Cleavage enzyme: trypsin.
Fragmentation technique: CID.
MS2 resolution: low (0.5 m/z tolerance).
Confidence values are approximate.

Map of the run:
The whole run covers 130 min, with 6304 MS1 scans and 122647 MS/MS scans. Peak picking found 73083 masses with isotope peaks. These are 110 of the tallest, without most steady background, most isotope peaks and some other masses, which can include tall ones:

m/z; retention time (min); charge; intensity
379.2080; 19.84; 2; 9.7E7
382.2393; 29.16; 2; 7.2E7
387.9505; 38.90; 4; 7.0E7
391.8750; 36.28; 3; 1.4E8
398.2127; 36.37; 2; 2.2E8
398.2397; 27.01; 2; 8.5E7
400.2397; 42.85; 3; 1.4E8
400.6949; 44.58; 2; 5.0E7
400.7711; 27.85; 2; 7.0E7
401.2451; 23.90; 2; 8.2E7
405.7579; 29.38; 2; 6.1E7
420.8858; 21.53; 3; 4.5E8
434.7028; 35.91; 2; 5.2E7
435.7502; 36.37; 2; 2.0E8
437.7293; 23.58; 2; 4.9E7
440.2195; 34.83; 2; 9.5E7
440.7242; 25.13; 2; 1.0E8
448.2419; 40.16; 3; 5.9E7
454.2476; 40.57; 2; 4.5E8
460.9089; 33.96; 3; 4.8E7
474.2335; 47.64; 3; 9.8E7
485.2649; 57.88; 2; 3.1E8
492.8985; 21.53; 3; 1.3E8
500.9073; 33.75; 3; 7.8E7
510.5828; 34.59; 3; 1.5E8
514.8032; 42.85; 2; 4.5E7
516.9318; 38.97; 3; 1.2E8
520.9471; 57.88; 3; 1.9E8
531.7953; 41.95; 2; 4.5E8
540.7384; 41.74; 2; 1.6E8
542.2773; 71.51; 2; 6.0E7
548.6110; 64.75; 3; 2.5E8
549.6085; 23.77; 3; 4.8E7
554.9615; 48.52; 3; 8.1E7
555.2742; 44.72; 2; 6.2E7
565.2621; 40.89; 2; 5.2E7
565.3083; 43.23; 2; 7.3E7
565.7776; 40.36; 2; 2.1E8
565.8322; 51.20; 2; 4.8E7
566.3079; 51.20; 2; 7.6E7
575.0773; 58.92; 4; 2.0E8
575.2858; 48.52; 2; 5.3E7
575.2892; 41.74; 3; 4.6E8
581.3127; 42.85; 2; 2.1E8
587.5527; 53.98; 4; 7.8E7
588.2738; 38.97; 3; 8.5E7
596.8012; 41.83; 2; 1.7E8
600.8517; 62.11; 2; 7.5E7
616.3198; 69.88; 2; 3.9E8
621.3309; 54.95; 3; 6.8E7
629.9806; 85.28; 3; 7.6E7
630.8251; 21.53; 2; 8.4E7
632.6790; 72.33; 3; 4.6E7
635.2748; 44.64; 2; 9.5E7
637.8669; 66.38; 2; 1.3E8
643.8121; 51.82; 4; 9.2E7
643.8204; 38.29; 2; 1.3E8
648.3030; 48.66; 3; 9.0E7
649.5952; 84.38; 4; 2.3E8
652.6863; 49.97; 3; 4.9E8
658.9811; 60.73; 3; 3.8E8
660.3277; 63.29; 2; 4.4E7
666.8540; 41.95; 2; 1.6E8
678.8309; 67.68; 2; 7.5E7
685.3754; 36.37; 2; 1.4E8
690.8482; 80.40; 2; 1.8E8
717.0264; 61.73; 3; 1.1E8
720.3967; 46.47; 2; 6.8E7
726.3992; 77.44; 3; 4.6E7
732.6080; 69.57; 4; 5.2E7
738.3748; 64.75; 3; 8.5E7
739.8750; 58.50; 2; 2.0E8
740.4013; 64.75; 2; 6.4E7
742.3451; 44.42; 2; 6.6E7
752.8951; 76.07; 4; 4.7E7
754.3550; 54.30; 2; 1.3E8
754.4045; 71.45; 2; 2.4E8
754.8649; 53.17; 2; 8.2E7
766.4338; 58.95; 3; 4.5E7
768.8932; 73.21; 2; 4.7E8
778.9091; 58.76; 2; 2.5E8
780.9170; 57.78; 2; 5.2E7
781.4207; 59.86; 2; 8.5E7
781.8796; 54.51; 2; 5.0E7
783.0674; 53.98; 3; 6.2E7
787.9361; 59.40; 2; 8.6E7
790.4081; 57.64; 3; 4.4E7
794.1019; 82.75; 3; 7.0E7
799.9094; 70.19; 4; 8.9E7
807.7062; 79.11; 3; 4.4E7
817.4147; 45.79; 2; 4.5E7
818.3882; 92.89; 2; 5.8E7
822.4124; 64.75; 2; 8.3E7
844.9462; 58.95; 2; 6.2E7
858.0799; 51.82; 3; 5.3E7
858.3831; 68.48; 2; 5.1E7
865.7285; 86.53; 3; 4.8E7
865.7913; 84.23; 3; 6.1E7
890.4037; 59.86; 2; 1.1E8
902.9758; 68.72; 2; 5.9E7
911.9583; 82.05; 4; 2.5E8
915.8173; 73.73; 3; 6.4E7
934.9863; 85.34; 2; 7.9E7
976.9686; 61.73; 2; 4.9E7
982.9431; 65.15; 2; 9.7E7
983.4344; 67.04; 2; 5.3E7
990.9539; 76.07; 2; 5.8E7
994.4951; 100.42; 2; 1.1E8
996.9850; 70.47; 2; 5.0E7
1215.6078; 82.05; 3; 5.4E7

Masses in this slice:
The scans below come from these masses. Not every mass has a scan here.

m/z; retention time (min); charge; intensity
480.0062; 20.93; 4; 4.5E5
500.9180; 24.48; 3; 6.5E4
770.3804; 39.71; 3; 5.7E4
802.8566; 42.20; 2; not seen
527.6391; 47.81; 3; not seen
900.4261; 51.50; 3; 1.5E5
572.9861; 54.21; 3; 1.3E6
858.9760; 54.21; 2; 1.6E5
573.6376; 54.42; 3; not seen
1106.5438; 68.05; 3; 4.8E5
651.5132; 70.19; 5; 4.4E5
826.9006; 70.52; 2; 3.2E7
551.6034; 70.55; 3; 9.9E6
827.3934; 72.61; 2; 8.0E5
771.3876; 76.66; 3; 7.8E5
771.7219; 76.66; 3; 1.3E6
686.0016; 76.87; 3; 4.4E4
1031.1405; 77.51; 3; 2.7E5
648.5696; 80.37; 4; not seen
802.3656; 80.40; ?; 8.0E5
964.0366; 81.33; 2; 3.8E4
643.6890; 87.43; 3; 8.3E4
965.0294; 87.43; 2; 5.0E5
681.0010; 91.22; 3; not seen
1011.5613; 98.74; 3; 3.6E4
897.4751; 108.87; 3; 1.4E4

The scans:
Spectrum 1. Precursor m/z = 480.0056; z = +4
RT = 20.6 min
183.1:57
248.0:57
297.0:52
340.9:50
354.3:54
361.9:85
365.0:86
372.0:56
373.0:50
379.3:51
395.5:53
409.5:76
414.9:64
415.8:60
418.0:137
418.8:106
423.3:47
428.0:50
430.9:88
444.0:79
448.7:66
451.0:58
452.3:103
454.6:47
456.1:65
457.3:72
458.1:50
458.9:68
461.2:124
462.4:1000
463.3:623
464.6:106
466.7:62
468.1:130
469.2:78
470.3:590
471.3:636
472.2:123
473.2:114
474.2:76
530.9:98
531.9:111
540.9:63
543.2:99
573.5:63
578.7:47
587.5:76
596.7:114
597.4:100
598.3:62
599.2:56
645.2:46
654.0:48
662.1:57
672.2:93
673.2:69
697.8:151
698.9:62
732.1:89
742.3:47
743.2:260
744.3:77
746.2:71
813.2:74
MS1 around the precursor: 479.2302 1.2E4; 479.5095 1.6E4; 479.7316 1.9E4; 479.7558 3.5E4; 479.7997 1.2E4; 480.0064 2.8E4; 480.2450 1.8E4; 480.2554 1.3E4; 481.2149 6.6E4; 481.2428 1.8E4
Best candidate: KGQHAAEIQPLAQ[+0.9840]SHATK picked at isotope +1, probability 0.85
Fragment annotation: y7 = 743.2; y13++ = 697.8; b8++ = 418.0; y9-H2O++ = 468.1; y17+++ = 596.7; y5 = 543.2; b10++ = 530.9; y6 = 672.2; b7++ = 361.9; y7 isotope = 744.3; y4 = 456.1; y2 = 248.0

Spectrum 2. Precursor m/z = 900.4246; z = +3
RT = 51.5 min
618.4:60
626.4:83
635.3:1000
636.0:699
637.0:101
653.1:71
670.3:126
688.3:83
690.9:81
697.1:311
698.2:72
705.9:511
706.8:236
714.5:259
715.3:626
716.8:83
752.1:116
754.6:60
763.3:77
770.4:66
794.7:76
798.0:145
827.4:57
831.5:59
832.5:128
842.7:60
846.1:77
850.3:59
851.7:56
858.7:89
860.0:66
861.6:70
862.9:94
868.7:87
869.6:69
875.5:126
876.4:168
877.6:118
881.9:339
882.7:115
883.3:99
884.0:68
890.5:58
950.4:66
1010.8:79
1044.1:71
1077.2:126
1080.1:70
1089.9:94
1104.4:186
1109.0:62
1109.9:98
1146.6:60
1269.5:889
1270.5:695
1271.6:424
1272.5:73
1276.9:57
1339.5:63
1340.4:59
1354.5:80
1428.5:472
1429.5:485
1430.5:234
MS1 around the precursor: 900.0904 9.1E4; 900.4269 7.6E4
Best candidate: SADEDVIKVSNNC[+57.0215]DSIFVNGKEMK, probability 0.90
Fragment annotation: y12++ = 714.5; y15-H2O++ = 862.9; b13++ = 716.8; y6-H2O = 688.3

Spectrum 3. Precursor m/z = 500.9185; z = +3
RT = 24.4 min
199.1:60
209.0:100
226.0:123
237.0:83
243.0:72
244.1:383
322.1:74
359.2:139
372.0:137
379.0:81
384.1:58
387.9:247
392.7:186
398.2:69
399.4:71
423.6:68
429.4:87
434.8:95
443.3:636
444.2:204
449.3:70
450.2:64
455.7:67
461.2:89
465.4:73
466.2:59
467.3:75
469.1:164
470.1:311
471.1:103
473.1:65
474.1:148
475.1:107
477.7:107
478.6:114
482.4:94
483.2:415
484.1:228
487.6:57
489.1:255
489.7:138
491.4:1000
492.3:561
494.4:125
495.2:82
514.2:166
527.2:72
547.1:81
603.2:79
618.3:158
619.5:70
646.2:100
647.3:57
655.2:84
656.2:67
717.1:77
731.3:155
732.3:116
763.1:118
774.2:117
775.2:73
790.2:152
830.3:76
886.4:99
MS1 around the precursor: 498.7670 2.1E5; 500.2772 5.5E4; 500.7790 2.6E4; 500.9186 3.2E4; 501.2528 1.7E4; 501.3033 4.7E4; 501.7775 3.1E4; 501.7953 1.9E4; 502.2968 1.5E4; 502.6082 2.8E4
Best candidate: RQLEQENEDLAR, probability 0.90
Fragment annotation: b6++ = 392.7; b8++ = 514.2; y4 = 474.1; y3 or y6++ = 359.2; y5 = 603.2; b4 = 527.2; b3 = 398.2; y7++ = 423.6; y8++ = 487.6

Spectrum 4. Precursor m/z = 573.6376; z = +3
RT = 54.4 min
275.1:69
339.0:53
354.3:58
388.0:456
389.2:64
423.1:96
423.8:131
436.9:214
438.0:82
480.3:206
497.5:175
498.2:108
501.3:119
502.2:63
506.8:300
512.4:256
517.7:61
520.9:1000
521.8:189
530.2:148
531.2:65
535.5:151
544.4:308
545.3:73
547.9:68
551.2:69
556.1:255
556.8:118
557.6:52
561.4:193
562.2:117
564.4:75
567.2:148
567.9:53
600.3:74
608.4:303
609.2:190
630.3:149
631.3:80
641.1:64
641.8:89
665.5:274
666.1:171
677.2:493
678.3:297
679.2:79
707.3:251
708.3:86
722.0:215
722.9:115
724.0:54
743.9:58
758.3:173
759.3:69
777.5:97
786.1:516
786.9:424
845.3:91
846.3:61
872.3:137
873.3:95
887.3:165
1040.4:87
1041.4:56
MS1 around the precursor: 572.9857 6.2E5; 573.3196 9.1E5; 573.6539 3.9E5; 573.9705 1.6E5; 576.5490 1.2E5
Best candidate: RIPYFPANQEILQ[+0.9840]K picked at isotope +1, probability 0.25; RIPYFPAN[+0.9840]Q[+0.9840]EILQK, probability 0.25; RIPYFPAN[+0.9840]QEILQK picked at isotope +1, probability 0.15; RIPYFPAN[+0.9840]QEILQ[+0.9840]K, probability 0.10
Fragment annotation under the best match: b5 = 677.2; b6++ = 388.0; b9++ = 544.4; b11++ = 665.5; b4-H2O or y9-H2O++ = 512.4; b12++ = 722.0; b8++ = 480.3; b4 = 530.2; b13-H2O++ = 777.5; b7++ = 423.1; b7 = 845.3; b4 isotope = 531.2; b7 isotope = 846.3

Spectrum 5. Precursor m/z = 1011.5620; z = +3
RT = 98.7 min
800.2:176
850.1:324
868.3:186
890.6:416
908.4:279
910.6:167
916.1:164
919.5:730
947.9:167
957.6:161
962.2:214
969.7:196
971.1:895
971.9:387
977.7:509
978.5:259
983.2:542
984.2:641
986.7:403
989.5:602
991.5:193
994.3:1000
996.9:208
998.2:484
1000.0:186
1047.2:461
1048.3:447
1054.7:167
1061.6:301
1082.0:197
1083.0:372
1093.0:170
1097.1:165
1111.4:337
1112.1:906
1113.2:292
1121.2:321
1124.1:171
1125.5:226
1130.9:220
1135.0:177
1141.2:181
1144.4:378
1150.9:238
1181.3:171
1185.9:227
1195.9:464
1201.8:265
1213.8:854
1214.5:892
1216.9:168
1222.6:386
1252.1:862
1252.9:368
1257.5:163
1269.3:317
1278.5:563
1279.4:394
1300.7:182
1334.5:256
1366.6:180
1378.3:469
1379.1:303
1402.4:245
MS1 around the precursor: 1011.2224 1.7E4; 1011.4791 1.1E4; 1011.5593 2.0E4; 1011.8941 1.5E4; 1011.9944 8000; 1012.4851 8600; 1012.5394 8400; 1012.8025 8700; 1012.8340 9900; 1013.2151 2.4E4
Best candidate: YISLEGFEQPVAVFLGVPFAKPPLGSLR picked at isotope +1, probability 0.40
Fragment annotation: y23++ = 1213.8; y26+++ = 919.5; y24++ = 1278.5; y19++ = 983.2; y26++ = 1378.3; b22++ = 1195.9; y20++ = 1047.2; b20++ = 1083.0; b12 or y25++ = 1334.5; b24++ = 1300.7; y15++ = 800.2

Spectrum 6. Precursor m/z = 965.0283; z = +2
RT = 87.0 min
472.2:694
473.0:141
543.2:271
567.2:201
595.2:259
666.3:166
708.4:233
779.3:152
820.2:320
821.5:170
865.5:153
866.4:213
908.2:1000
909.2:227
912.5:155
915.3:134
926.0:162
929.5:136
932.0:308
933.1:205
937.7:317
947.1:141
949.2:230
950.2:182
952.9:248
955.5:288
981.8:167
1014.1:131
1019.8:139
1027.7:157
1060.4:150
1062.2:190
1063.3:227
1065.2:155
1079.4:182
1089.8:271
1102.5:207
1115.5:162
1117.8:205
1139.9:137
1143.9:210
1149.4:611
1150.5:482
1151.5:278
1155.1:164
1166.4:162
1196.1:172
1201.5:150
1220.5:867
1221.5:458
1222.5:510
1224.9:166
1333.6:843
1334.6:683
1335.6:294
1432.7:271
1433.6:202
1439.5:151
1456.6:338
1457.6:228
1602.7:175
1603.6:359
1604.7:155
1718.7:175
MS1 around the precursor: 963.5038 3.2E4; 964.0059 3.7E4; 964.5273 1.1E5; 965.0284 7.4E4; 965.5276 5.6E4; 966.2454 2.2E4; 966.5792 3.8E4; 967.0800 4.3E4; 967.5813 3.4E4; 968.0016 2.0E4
Best candidate: LPN[+0.9840]GLVIASLENYAPLSR picked at isotope +1, probability 0.85
Fragment annotation: y17++ = 908.2; y11 = 1220.5; y12 = 1333.6; y4 = 472.2; y12 isotope = 1334.6; y10 = 1149.4; b12 = 1222.5; y10 isotope = 1150.5; y11 isotope = 1221.5; b14 = 1456.6; y7 = 820.2; precursor-H2O++ = 955.5; y5 = 543.2; y13 = 1432.7; b6 = 595.2; b7 = 708.4; y8 = 949.2; b14 isotope = 1457.6; b9 = 866.4; y13 isotope = 1433.6; a6 = 567.2; y15 = 1602.7; b8 = 779.3; y4 isotope = 473.0

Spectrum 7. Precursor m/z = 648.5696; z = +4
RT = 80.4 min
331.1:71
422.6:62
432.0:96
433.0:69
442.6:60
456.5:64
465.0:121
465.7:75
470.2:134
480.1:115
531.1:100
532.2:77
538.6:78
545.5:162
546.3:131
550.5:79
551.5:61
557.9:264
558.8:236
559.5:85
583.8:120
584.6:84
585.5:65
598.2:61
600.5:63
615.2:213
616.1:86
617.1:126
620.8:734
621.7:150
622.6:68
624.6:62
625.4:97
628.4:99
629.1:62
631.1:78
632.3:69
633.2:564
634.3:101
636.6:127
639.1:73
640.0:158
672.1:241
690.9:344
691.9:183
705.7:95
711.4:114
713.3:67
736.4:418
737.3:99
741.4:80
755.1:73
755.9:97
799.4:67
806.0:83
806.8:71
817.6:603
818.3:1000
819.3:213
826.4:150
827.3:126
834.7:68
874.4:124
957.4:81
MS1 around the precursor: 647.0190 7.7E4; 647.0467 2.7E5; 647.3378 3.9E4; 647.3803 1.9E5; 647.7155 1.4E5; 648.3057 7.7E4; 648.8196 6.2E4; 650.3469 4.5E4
Best candidate: AKELWDTLYQ[+0.9840]LETDKFEFGEK, probability 0.95
Fragment annotation: y13++ = 818.3; y12++ = 736.4; y11++ = 672.1; y10++ = 615.2; b7-H2O = 826.4; y14++ = 874.4; y4 = 480.1; b5 = 628.4; b10++ = 625.4; b8 = 957.4

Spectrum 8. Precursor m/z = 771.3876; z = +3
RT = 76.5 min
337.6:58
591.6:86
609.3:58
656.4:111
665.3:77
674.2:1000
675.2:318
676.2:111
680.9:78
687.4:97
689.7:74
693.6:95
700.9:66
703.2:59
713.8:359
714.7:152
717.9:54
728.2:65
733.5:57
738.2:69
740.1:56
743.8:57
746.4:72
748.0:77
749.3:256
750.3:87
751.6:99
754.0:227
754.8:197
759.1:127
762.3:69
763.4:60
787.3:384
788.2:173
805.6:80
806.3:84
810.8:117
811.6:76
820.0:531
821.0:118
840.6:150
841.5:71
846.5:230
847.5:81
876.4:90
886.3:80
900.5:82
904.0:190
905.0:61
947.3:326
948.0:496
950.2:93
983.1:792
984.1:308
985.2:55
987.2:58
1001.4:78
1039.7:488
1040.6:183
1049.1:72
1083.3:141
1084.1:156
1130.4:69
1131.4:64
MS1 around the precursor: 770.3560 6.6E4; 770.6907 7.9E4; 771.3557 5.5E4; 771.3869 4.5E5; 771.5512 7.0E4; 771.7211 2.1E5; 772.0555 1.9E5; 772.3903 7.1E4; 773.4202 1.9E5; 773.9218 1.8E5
Best candidate: FSIASDYRLEEDVLPEMGIK, probability 0.99
Fragment annotation: y6 = 674.2; y17++ = 983.1; b14++ = 820.0; y16++ = 948.0; y18++ = 1039.7; y7 = 787.3; b12++ = 713.8; y6 isotope = 675.2; y14++ = 846.5; y15++ = 904.0; y7 isotope = 788.2; y19++ = 1083.3; b11++ or y6-H2O = 656.4; y18+++ = 693.6; y8 = 886.3; y9 = 1001.4; y10 = 1130.4; y6++ = 337.6

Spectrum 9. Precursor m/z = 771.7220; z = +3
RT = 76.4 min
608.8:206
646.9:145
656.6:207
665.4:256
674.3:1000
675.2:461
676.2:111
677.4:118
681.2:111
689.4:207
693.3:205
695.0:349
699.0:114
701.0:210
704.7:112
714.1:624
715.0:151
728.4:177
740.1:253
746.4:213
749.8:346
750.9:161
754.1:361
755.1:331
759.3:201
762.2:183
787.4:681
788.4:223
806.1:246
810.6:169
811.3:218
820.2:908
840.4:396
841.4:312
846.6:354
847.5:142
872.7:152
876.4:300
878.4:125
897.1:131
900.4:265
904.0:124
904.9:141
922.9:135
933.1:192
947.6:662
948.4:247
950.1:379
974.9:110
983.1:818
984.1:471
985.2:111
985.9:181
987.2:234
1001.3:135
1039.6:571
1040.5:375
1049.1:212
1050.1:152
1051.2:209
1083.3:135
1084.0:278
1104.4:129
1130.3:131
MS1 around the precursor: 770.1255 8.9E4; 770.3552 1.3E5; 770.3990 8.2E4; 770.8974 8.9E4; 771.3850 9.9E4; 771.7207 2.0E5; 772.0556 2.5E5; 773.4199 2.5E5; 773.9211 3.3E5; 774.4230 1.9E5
Best candidate: FSIASDYRLEEDVLPEMGIK picked at isotope +1, probability 0.90
Fragment annotation: y6 = 674.3; b14++ = 820.2; y17++ = 983.1; y7 = 787.4; y16++ = 947.6; b12++ = 714.1; y18++ = 1039.6; y6 isotope = 675.2; y14++ = 846.6; y7 isotope = 788.4; b11++ = 656.6; b16++ = 933.1; y19++ = 1083.3; y15++ = 904.0

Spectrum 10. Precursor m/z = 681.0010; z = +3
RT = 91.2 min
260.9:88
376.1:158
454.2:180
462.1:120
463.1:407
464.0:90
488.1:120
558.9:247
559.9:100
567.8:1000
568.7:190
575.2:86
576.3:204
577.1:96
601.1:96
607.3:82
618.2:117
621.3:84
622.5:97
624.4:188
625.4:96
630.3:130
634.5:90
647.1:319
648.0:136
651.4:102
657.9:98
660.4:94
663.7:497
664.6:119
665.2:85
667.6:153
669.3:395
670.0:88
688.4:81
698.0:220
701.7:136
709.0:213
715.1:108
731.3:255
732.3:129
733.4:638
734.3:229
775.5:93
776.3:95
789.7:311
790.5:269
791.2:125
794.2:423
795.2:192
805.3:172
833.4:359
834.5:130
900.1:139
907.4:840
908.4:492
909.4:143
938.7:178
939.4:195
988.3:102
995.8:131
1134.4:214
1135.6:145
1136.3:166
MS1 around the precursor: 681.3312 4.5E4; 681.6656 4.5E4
Best candidate: IEFEQFLPMMQAISN[+0.9840]NK, probability 0.55; IEFEQFLPMMQAISNN[+0.9840]K, probability 0.35
The site of the modification is ambiguous.
Fragment annotation under the best match: y10++ = 567.8; b7 = 907.4; b12++ = 733.4; b7 isotope = 908.4; b6 = 794.2; y4 = 463.1; b14++ = 833.4; b5 or y6 = 647.1; b13++ = 789.7; y12++ or b11++ = 698.0; y10 = 1134.4; y5 = 576.3; b6 isotope = 795.2; y11++ = 624.4; y3 = 376.1; y10 isotope = 1135.6; y15++ = 900.1; y5 isotope = 577.1; y4 isotope = 464.0; y2 = 260.9

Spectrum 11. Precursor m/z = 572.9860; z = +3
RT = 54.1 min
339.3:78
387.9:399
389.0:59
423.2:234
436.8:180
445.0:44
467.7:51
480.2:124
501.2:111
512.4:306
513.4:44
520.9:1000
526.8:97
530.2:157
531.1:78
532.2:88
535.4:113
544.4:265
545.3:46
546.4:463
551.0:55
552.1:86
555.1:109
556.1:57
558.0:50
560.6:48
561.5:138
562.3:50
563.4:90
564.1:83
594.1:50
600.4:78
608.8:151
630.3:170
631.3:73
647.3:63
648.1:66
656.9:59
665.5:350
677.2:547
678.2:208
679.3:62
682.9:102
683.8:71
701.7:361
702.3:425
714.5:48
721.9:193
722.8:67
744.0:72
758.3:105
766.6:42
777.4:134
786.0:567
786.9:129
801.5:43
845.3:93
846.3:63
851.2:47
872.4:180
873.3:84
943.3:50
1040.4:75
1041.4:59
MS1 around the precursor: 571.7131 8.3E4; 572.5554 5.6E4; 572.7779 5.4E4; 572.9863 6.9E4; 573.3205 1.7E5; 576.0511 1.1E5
Best candidate: RIPYFPANQEILQK, probability 0.99
Fragment annotation: y9++ = 520.9; b13++ = 786.0; b5 = 677.2; b11++ = 665.5; b9++ = 544.4; b7++ = 423.2; b5 isotope = 678.2; b12++ = 721.9; y7++ = 436.8; y7 = 872.4; y5 = 630.3; b4 = 530.2; b10++ = 608.8; b13-NH3++ or b13-H2O++ = 777.4; b8++ = 480.2; b9-H2O++ = 535.4; y4 = 501.2; y6 = 758.3; b7 = 845.3; y7 isotope = 873.3; y9 = 1040.4; y5 isotope = 631.3; b7 isotope = 846.3; y9 isotope = 1041.4; y10++ = 594.1; y8 = 943.3

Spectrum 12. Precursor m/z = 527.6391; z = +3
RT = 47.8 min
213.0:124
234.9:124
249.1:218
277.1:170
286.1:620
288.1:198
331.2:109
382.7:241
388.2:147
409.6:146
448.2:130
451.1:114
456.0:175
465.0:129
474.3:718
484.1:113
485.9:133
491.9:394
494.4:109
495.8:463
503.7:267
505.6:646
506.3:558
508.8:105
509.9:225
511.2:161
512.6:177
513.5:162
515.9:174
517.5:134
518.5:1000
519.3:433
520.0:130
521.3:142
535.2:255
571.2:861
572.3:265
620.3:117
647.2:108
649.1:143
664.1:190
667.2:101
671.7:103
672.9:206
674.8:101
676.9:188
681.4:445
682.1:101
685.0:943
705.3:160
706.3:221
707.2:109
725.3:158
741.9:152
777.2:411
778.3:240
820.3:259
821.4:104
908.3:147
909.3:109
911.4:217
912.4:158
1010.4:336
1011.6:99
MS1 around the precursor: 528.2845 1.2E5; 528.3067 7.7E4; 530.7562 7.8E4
Best candidate: IVEVAVGDKVPADIR, probability 0.50; IVEVAVGDKVPADLR, probability 0.50
The sequence fits with Ile and with Leu.
Fragment annotation under the best match: y13++ = 685.0; y5 = 571.2; y4 = 474.3; b10++ = 505.6; y5++ = 286.1; b10 = 1010.4; y5 isotope = 572.3; y10++ = 535.2; b9 = 911.4; y2 = 288.1; b9 isotope = 912.4; y9++ = 485.9; b2 = 213.0; y12++ = 620.3; b13++ = 647.2; b10 isotope = 1011.6

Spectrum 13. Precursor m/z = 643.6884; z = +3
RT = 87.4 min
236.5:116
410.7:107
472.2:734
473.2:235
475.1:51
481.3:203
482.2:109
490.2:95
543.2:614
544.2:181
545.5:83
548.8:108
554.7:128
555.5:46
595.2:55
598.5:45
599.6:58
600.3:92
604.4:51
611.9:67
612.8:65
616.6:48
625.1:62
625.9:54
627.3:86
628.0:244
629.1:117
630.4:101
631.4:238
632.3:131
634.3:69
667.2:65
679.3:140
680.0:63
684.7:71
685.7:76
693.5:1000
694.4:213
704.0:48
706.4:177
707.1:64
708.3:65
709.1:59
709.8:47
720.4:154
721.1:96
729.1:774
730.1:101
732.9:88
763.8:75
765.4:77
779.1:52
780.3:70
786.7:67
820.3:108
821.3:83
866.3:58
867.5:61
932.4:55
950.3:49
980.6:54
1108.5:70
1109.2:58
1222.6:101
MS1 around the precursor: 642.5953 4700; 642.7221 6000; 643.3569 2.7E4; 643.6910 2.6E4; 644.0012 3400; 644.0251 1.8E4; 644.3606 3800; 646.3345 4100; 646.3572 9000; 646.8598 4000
Best candidate: LPN[+0.9840]GLVIASLENYAPLSR picked at isotope +1, probability 0.90
Fragment annotation: b13++ = 693.5; b14++ = 729.1; y4 = 472.2; y5 = 543.2; y4 isotope = 473.2; b10-H2O++ = 481.3; y5 isotope = 544.2; y6 = 706.4; b11++ = 554.7; y4++ = 236.5; y7 = 820.3; y7++ = 410.7; b12 = 1222.6; b10++ = 490.2; b11 = 1108.5; b12++ = 611.9; y12++ = 667.2; b9 = 866.3; y8-NH3 = 932.4; b6 = 595.2; y8++ = 475.1

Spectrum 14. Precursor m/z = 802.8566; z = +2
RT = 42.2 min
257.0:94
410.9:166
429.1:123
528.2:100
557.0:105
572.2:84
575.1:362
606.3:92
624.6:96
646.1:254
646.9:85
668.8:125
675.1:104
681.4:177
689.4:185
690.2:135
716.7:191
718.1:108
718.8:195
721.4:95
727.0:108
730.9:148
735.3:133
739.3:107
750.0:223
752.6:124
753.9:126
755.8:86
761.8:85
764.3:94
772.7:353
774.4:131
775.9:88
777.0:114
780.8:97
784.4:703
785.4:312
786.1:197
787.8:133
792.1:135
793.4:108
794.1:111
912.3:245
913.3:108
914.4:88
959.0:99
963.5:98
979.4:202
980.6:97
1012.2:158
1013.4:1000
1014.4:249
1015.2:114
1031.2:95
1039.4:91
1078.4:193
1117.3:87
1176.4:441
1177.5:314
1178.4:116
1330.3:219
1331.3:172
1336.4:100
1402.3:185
Best candidate: GDAGQYTCYASNVAGK, probability 0.99
Fragment annotation: y10 = 1013.4; y11 = 1176.4; y6 = 575.1; y11 isotope = 1177.5; y7 = 646.1; y10 isotope = 1014.4; y9 = 912.3; b13 = 1330.3; y14++ = 716.7; y13++ = 681.4; b13 isotope = 1331.3; b5-H2O = 410.9; b10-H2O = 1012.2; y15++ = 774.4; b5 = 429.1; y9 isotope = 913.3; b7-H2O = 675.1; b9 = 959.0; y3-H2O = 257.0; b11 = 1117.3; y7 isotope = 646.9

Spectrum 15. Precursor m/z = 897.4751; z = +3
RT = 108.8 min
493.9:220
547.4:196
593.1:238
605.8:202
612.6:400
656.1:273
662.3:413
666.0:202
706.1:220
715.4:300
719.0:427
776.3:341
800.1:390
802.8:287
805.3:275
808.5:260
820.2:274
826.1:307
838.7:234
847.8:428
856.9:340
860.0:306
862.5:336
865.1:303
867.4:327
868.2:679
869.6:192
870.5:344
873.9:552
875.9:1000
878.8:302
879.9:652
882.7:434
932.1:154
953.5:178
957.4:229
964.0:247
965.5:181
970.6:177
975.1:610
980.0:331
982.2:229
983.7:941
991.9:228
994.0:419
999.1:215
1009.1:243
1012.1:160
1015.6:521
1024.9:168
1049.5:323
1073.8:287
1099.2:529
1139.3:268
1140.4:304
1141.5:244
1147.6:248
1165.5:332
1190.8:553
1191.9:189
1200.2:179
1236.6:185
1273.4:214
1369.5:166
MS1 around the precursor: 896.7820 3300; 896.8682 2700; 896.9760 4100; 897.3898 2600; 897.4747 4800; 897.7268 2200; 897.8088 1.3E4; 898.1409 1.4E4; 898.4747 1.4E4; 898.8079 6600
Best candidate: IGRSEVELVQIVIDGVNYLVDCEK, probability 0.90
Fragment annotation: b9 or y8 = 983.7; b20++ = 1099.2; b13++ = 719.0; b12++ = 662.3; b14++ = 776.3; b19++ = 1049.5; y23+++ = 860.0; b15++ = 805.3; y20++ or y10 = 1139.3; b21-H2O++ = 1147.6; y5 = 593.1; y6 = 706.1; y7 = 869.6; y11-H2O = 1236.6; b9-H2O or y8-H2O = 965.5; y18++ = 1024.9

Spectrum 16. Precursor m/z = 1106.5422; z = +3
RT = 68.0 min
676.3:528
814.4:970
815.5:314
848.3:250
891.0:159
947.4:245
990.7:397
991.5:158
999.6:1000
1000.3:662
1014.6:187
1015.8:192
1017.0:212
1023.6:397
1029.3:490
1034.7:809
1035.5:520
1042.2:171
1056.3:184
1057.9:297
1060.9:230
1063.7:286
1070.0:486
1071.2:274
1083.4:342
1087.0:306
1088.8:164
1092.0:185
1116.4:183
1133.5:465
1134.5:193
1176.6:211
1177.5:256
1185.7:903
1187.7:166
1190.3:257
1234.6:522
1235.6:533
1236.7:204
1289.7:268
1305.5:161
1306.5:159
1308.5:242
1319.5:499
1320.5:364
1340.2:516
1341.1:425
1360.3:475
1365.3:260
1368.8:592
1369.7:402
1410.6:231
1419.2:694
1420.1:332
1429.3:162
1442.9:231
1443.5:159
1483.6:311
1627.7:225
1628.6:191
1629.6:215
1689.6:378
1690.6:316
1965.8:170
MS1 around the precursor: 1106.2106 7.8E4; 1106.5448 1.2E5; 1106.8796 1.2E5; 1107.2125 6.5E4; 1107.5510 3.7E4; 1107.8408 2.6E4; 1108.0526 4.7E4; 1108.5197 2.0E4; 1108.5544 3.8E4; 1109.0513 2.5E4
Best candidate: VDHQTGPIVWGEPGTN[+0.9840]GQHAFYQLIHQGTK picked at isotope +1, probability 0.90
Fragment annotation: y18++ = 999.6; y14++ = 814.4; y21++ = 1185.7; y26++ = 1419.2; y25++ = 1368.8; y22++ = 1235.6; y10 = 1234.6; y24++ = 1340.2; b12 = 1319.5; b10 = 1133.5; b16 = 1689.6; b12 isotope = 1320.5; b16 isotope = 1690.6; y27++ = 1483.6; b25-H2O++ = 1365.3; b11 = 1190.3; b8 = 848.3; b9 = 947.4; b24-H2O++ = 1308.5; b26++ or y12 = 1442.9; y14 = 1627.7; y21-H2O++ = 1176.6; b10 isotope = 1134.5; y14 isotope = 1628.6; b10-NH3 = 1116.4; b20++ = 1042.2; y11 = 1305.5; y11 isotope = 1306.5

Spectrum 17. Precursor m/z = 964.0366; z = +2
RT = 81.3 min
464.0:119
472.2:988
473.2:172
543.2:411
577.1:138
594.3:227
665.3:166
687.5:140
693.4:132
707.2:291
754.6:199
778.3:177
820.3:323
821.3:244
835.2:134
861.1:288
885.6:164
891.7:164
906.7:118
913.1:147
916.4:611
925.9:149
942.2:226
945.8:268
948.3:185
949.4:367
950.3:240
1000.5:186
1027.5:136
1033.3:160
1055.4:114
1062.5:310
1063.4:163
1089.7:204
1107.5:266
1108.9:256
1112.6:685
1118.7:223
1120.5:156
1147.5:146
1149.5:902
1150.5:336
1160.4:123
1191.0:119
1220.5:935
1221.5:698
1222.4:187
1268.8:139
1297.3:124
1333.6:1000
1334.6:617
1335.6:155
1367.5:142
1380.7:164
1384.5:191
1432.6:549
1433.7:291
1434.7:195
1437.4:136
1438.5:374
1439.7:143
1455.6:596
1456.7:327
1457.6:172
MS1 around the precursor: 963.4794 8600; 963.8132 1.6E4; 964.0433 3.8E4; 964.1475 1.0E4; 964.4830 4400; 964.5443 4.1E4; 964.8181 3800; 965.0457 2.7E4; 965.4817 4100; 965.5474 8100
Best candidate: LPNGLVIASLENYAPLSR, probability 0.99
Fragment annotation: y12 = 1333.6; y4 = 472.2; y11 = 1220.5; y10 = 1149.5; y12 isotope = 1334.6; b14 = 1455.6; y13 = 1432.6; y5 = 543.2; y8 = 949.4; y10 isotope = 1150.5; b14 isotope = 1456.7; y7 = 820.3; y9 = 1062.5; b7 = 707.2; y13 isotope = 1433.7; b11 = 1107.5; y8 isotope = 950.3; b6 = 594.3; b13 = 1384.5; b8 = 778.3; y4 isotope = 473.2; y9 isotope = 1063.4; b13-NH3 = 1367.5; b6-NH3 = 577.1

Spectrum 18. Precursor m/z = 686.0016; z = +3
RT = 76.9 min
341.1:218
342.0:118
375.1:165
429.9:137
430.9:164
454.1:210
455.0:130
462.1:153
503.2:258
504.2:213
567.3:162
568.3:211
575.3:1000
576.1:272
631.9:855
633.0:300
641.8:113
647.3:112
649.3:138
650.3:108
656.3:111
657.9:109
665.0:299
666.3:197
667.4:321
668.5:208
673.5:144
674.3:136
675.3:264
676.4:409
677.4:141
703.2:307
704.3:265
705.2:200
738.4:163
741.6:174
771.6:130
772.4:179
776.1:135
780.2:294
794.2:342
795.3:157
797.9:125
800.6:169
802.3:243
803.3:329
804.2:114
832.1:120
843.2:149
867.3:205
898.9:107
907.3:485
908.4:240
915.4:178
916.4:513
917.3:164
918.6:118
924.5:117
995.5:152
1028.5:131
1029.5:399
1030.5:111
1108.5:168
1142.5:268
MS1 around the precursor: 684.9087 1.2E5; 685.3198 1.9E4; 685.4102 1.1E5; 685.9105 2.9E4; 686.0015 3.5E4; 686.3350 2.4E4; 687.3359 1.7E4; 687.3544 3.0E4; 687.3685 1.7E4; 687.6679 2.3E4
Best candidate: IEFEQFLPMM[+15.9949]QAISNNK, probability 0.60; IEFEQFLPM[+15.9949]MQAISNNK, probability 0.30
The site of the modification is ambiguous.
Fragment annotation under the best match: y5 or y10++ = 575.3; y11++ = 631.9; b7 or y15++ = 907.3; b6 = 794.2; b9++ = 568.3; b12++ = 741.6; y3 = 375.1; b6 isotope = 795.3; y4 = 462.1; b13++ = 797.9; b10++ = 641.8; b5 = 647.3

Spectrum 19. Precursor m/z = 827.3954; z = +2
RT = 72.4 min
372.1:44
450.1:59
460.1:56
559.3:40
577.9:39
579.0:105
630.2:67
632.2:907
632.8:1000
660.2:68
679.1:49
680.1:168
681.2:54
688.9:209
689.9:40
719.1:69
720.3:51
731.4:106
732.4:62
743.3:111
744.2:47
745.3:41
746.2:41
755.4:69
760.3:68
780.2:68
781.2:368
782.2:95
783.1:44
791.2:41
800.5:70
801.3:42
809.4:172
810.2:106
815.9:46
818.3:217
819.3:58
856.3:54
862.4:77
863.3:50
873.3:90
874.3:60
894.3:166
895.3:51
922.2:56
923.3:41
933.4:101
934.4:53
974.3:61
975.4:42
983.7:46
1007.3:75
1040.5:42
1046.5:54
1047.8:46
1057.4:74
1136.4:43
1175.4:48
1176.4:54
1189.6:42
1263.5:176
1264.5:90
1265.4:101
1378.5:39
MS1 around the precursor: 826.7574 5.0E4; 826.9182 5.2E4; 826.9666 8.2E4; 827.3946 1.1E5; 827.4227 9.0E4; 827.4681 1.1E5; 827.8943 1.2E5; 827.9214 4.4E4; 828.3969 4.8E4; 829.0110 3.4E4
Best candidate: QFLEELLTTQ[+0.9840]C[+57.0215]DR, probability 0.98
Fragment annotation: y10++ = 632.8; y6 = 781.2; precursor-H2O++ = 818.3; y5 = 680.1; y7 = 894.3; b6-NH3 = 743.3; y4 = 579.0; y10 = 1265.4; y6 isotope = 782.2; b7 = 873.3; y8 = 1007.3; b9-H2O = 1057.4; b6 = 760.3; b5-NH3 = 630.2; b8 = 974.3; b7 isotope = 874.3; y3 = 450.1; y5 isotope = 681.2; b7-NH3 = 856.3; y7 isotope = 895.3; b6-NH3 isotope = 744.2; b3-NH3 = 372.1; y9 = 1136.4; b8 isotope = 975.4; y11 = 1378.5

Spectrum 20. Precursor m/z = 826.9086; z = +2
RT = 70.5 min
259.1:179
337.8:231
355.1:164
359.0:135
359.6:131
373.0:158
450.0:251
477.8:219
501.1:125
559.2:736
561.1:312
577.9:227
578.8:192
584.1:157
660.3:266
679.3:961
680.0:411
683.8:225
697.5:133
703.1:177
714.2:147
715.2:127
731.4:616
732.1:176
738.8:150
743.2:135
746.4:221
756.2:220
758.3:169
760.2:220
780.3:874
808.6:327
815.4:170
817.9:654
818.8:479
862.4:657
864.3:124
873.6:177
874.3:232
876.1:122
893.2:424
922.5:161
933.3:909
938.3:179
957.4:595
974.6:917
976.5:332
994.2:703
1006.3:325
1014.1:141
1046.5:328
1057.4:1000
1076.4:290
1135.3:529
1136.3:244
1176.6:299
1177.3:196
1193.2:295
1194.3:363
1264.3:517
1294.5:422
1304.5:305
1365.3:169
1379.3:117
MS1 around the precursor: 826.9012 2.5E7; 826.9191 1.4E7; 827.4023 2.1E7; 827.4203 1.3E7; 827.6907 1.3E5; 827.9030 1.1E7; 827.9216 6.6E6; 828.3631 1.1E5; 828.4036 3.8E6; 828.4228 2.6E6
Against scan 19, the neutral mass is about 0.97 Da lighter. The peaks in common include scan 19's b6, b8 and y3.
Best candidate: QFLEELLTTQC[+57.0215]DR, probability 0.90
Fragment annotation: b9-H2O = 1057.4; y5 = 679.3; b8 = 974.6; y6 = 780.3; precursor-H2O++ = 817.9; y9 = 1135.3; y10 = 1264.3; y7 = 893.2; y8 = 1006.3; y3 = 450.0; y9 isotope = 1136.3; y4 = 577.9; b6 = 760.2; b2-NH3 = 259.1; b6-NH3 = 743.2; b4-NH3 = 501.1

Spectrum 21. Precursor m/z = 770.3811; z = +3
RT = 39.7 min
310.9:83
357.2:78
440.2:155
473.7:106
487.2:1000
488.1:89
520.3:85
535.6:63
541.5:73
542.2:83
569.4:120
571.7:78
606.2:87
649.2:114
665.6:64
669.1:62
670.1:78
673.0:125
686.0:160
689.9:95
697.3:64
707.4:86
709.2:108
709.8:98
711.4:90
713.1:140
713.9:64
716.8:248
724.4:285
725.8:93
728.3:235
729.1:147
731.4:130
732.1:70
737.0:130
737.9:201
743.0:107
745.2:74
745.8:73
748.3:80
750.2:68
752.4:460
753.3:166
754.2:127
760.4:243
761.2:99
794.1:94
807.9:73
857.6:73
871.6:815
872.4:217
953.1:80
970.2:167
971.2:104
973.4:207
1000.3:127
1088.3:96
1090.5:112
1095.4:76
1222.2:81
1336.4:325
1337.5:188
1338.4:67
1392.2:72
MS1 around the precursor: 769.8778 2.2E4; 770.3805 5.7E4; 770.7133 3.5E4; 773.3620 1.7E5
Best candidate: [-17.0265]-QAQEQPGEKLEDPGGLEGSTKK, probability 0.90
Fragment annotation: y14+++ or y10++ = 487.2; y17++ = 871.6; b12 = 1336.4; y10 = 973.4; b12 isotope = 1337.5; b4 = 440.2; b14-H2O++ = 737.0; y19++ = 1000.3; y6 = 649.2; y20+++ = 709.8; y11 = 1088.3; y5 = 520.3; b3 = 310.9; b14++ = 745.8; y13++ = 665.6; b12++ = 669.1

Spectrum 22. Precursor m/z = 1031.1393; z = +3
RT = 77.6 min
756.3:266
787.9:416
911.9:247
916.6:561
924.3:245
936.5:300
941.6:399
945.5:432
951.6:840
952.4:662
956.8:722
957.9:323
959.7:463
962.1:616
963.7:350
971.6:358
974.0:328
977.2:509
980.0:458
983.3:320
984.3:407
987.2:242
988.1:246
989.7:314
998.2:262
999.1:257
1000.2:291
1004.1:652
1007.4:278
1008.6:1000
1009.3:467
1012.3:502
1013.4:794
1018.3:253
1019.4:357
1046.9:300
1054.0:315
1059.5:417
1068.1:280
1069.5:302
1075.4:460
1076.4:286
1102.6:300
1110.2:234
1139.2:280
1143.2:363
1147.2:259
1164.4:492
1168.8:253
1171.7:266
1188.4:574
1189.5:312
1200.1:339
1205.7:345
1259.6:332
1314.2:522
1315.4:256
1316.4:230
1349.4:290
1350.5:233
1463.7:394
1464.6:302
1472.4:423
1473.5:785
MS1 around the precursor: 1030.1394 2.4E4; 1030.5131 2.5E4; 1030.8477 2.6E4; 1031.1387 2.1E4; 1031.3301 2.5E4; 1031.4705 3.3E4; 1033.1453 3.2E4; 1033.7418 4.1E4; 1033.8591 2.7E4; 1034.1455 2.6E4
Best candidate: M[+15.9949]KEEEVEALLAGQEDSNGC[+57.0215]IN[+0.9840]YEAFVK picked at isotope +1, probability 0.85
Fragment annotation: y18++ = 1008.6; b10 = 1188.4; y16++ = 916.6; b23++ = 1314.2; b9 = 1075.4; b17++ = 945.5; y26++ or b26++ = 1472.4; y8 = 984.3; b11 = 1259.6; b18++ = 974.0; b19++ = 1054.0; b10 isotope = 1189.5; b24++ = 1349.4; b9 isotope = 1076.4; y6 = 756.3; b20++ = 1110.2

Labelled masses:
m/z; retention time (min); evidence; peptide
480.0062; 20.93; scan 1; KGQHAAEIQPLAQ[+0.9840]SHATK picked at isotope +1
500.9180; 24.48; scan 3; RQLEQENEDLAR
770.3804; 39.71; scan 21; [-17.0265]-QAQEQPGEKLEDPGGLEGSTKK
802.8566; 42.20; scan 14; GDAGQYTCYASNVAGK
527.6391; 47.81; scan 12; IVEVAVGDKVPADIR (I or L uncertain)
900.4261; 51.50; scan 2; SADEDVIKVSNNC[+57.0215]DSIFVNGKEMK
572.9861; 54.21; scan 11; RIPYFPANQEILQK
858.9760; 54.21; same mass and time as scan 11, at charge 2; RIPYFPANQEILQK
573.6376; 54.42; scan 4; RIPYFPANQEILQ[+0.9840]K picked at isotope +1 (only a guess)
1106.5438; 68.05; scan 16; VDHQTGPIVWGEPGTN[+0.9840]GQHAFYQLIHQGTK picked at isotope +1
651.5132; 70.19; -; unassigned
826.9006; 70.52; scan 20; QFLEELLTTQC[+57.0215]DR
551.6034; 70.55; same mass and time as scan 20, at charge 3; QFLEELLTTQC[+57.0215]DR
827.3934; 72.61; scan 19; QFLEELLTTQ[+0.9840]C[+57.0215]DR
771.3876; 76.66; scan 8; FSIASDYRLEEDVLPEMGIK
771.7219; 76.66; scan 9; FSIASDYRLEEDVLPEMGIK picked at isotope +1
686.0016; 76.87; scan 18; IEFEQFLPMM[+15.9949]QAISNNK (site uncertain)
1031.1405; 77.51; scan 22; M[+15.9949]KEEEVEALLAGQEDSNGC[+57.0215]IN[+0.9840]YEAFVK picked at isotope +1
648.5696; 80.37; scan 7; AKELWDTLYQ[+0.9840]LETDKFEFGEK
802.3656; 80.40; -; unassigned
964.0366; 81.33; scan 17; LPNGLVIASLENYAPLSR
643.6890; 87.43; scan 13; LPN[+0.9840]GLVIASLENYAPLSR picked at isotope +1
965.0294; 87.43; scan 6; LPN[+0.9840]GLVIASLENYAPLSR picked at isotope +1
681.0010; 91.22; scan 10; IEFEQFLPMMQAISN[+0.9840]NK (site uncertain)
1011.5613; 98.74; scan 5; YISLEGFEQPVAVFLGVPFAKPPLGSLR picked at isotope +1 (only a guess)
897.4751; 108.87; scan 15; IGRSEVELVQIVIDGVNYLVDCEK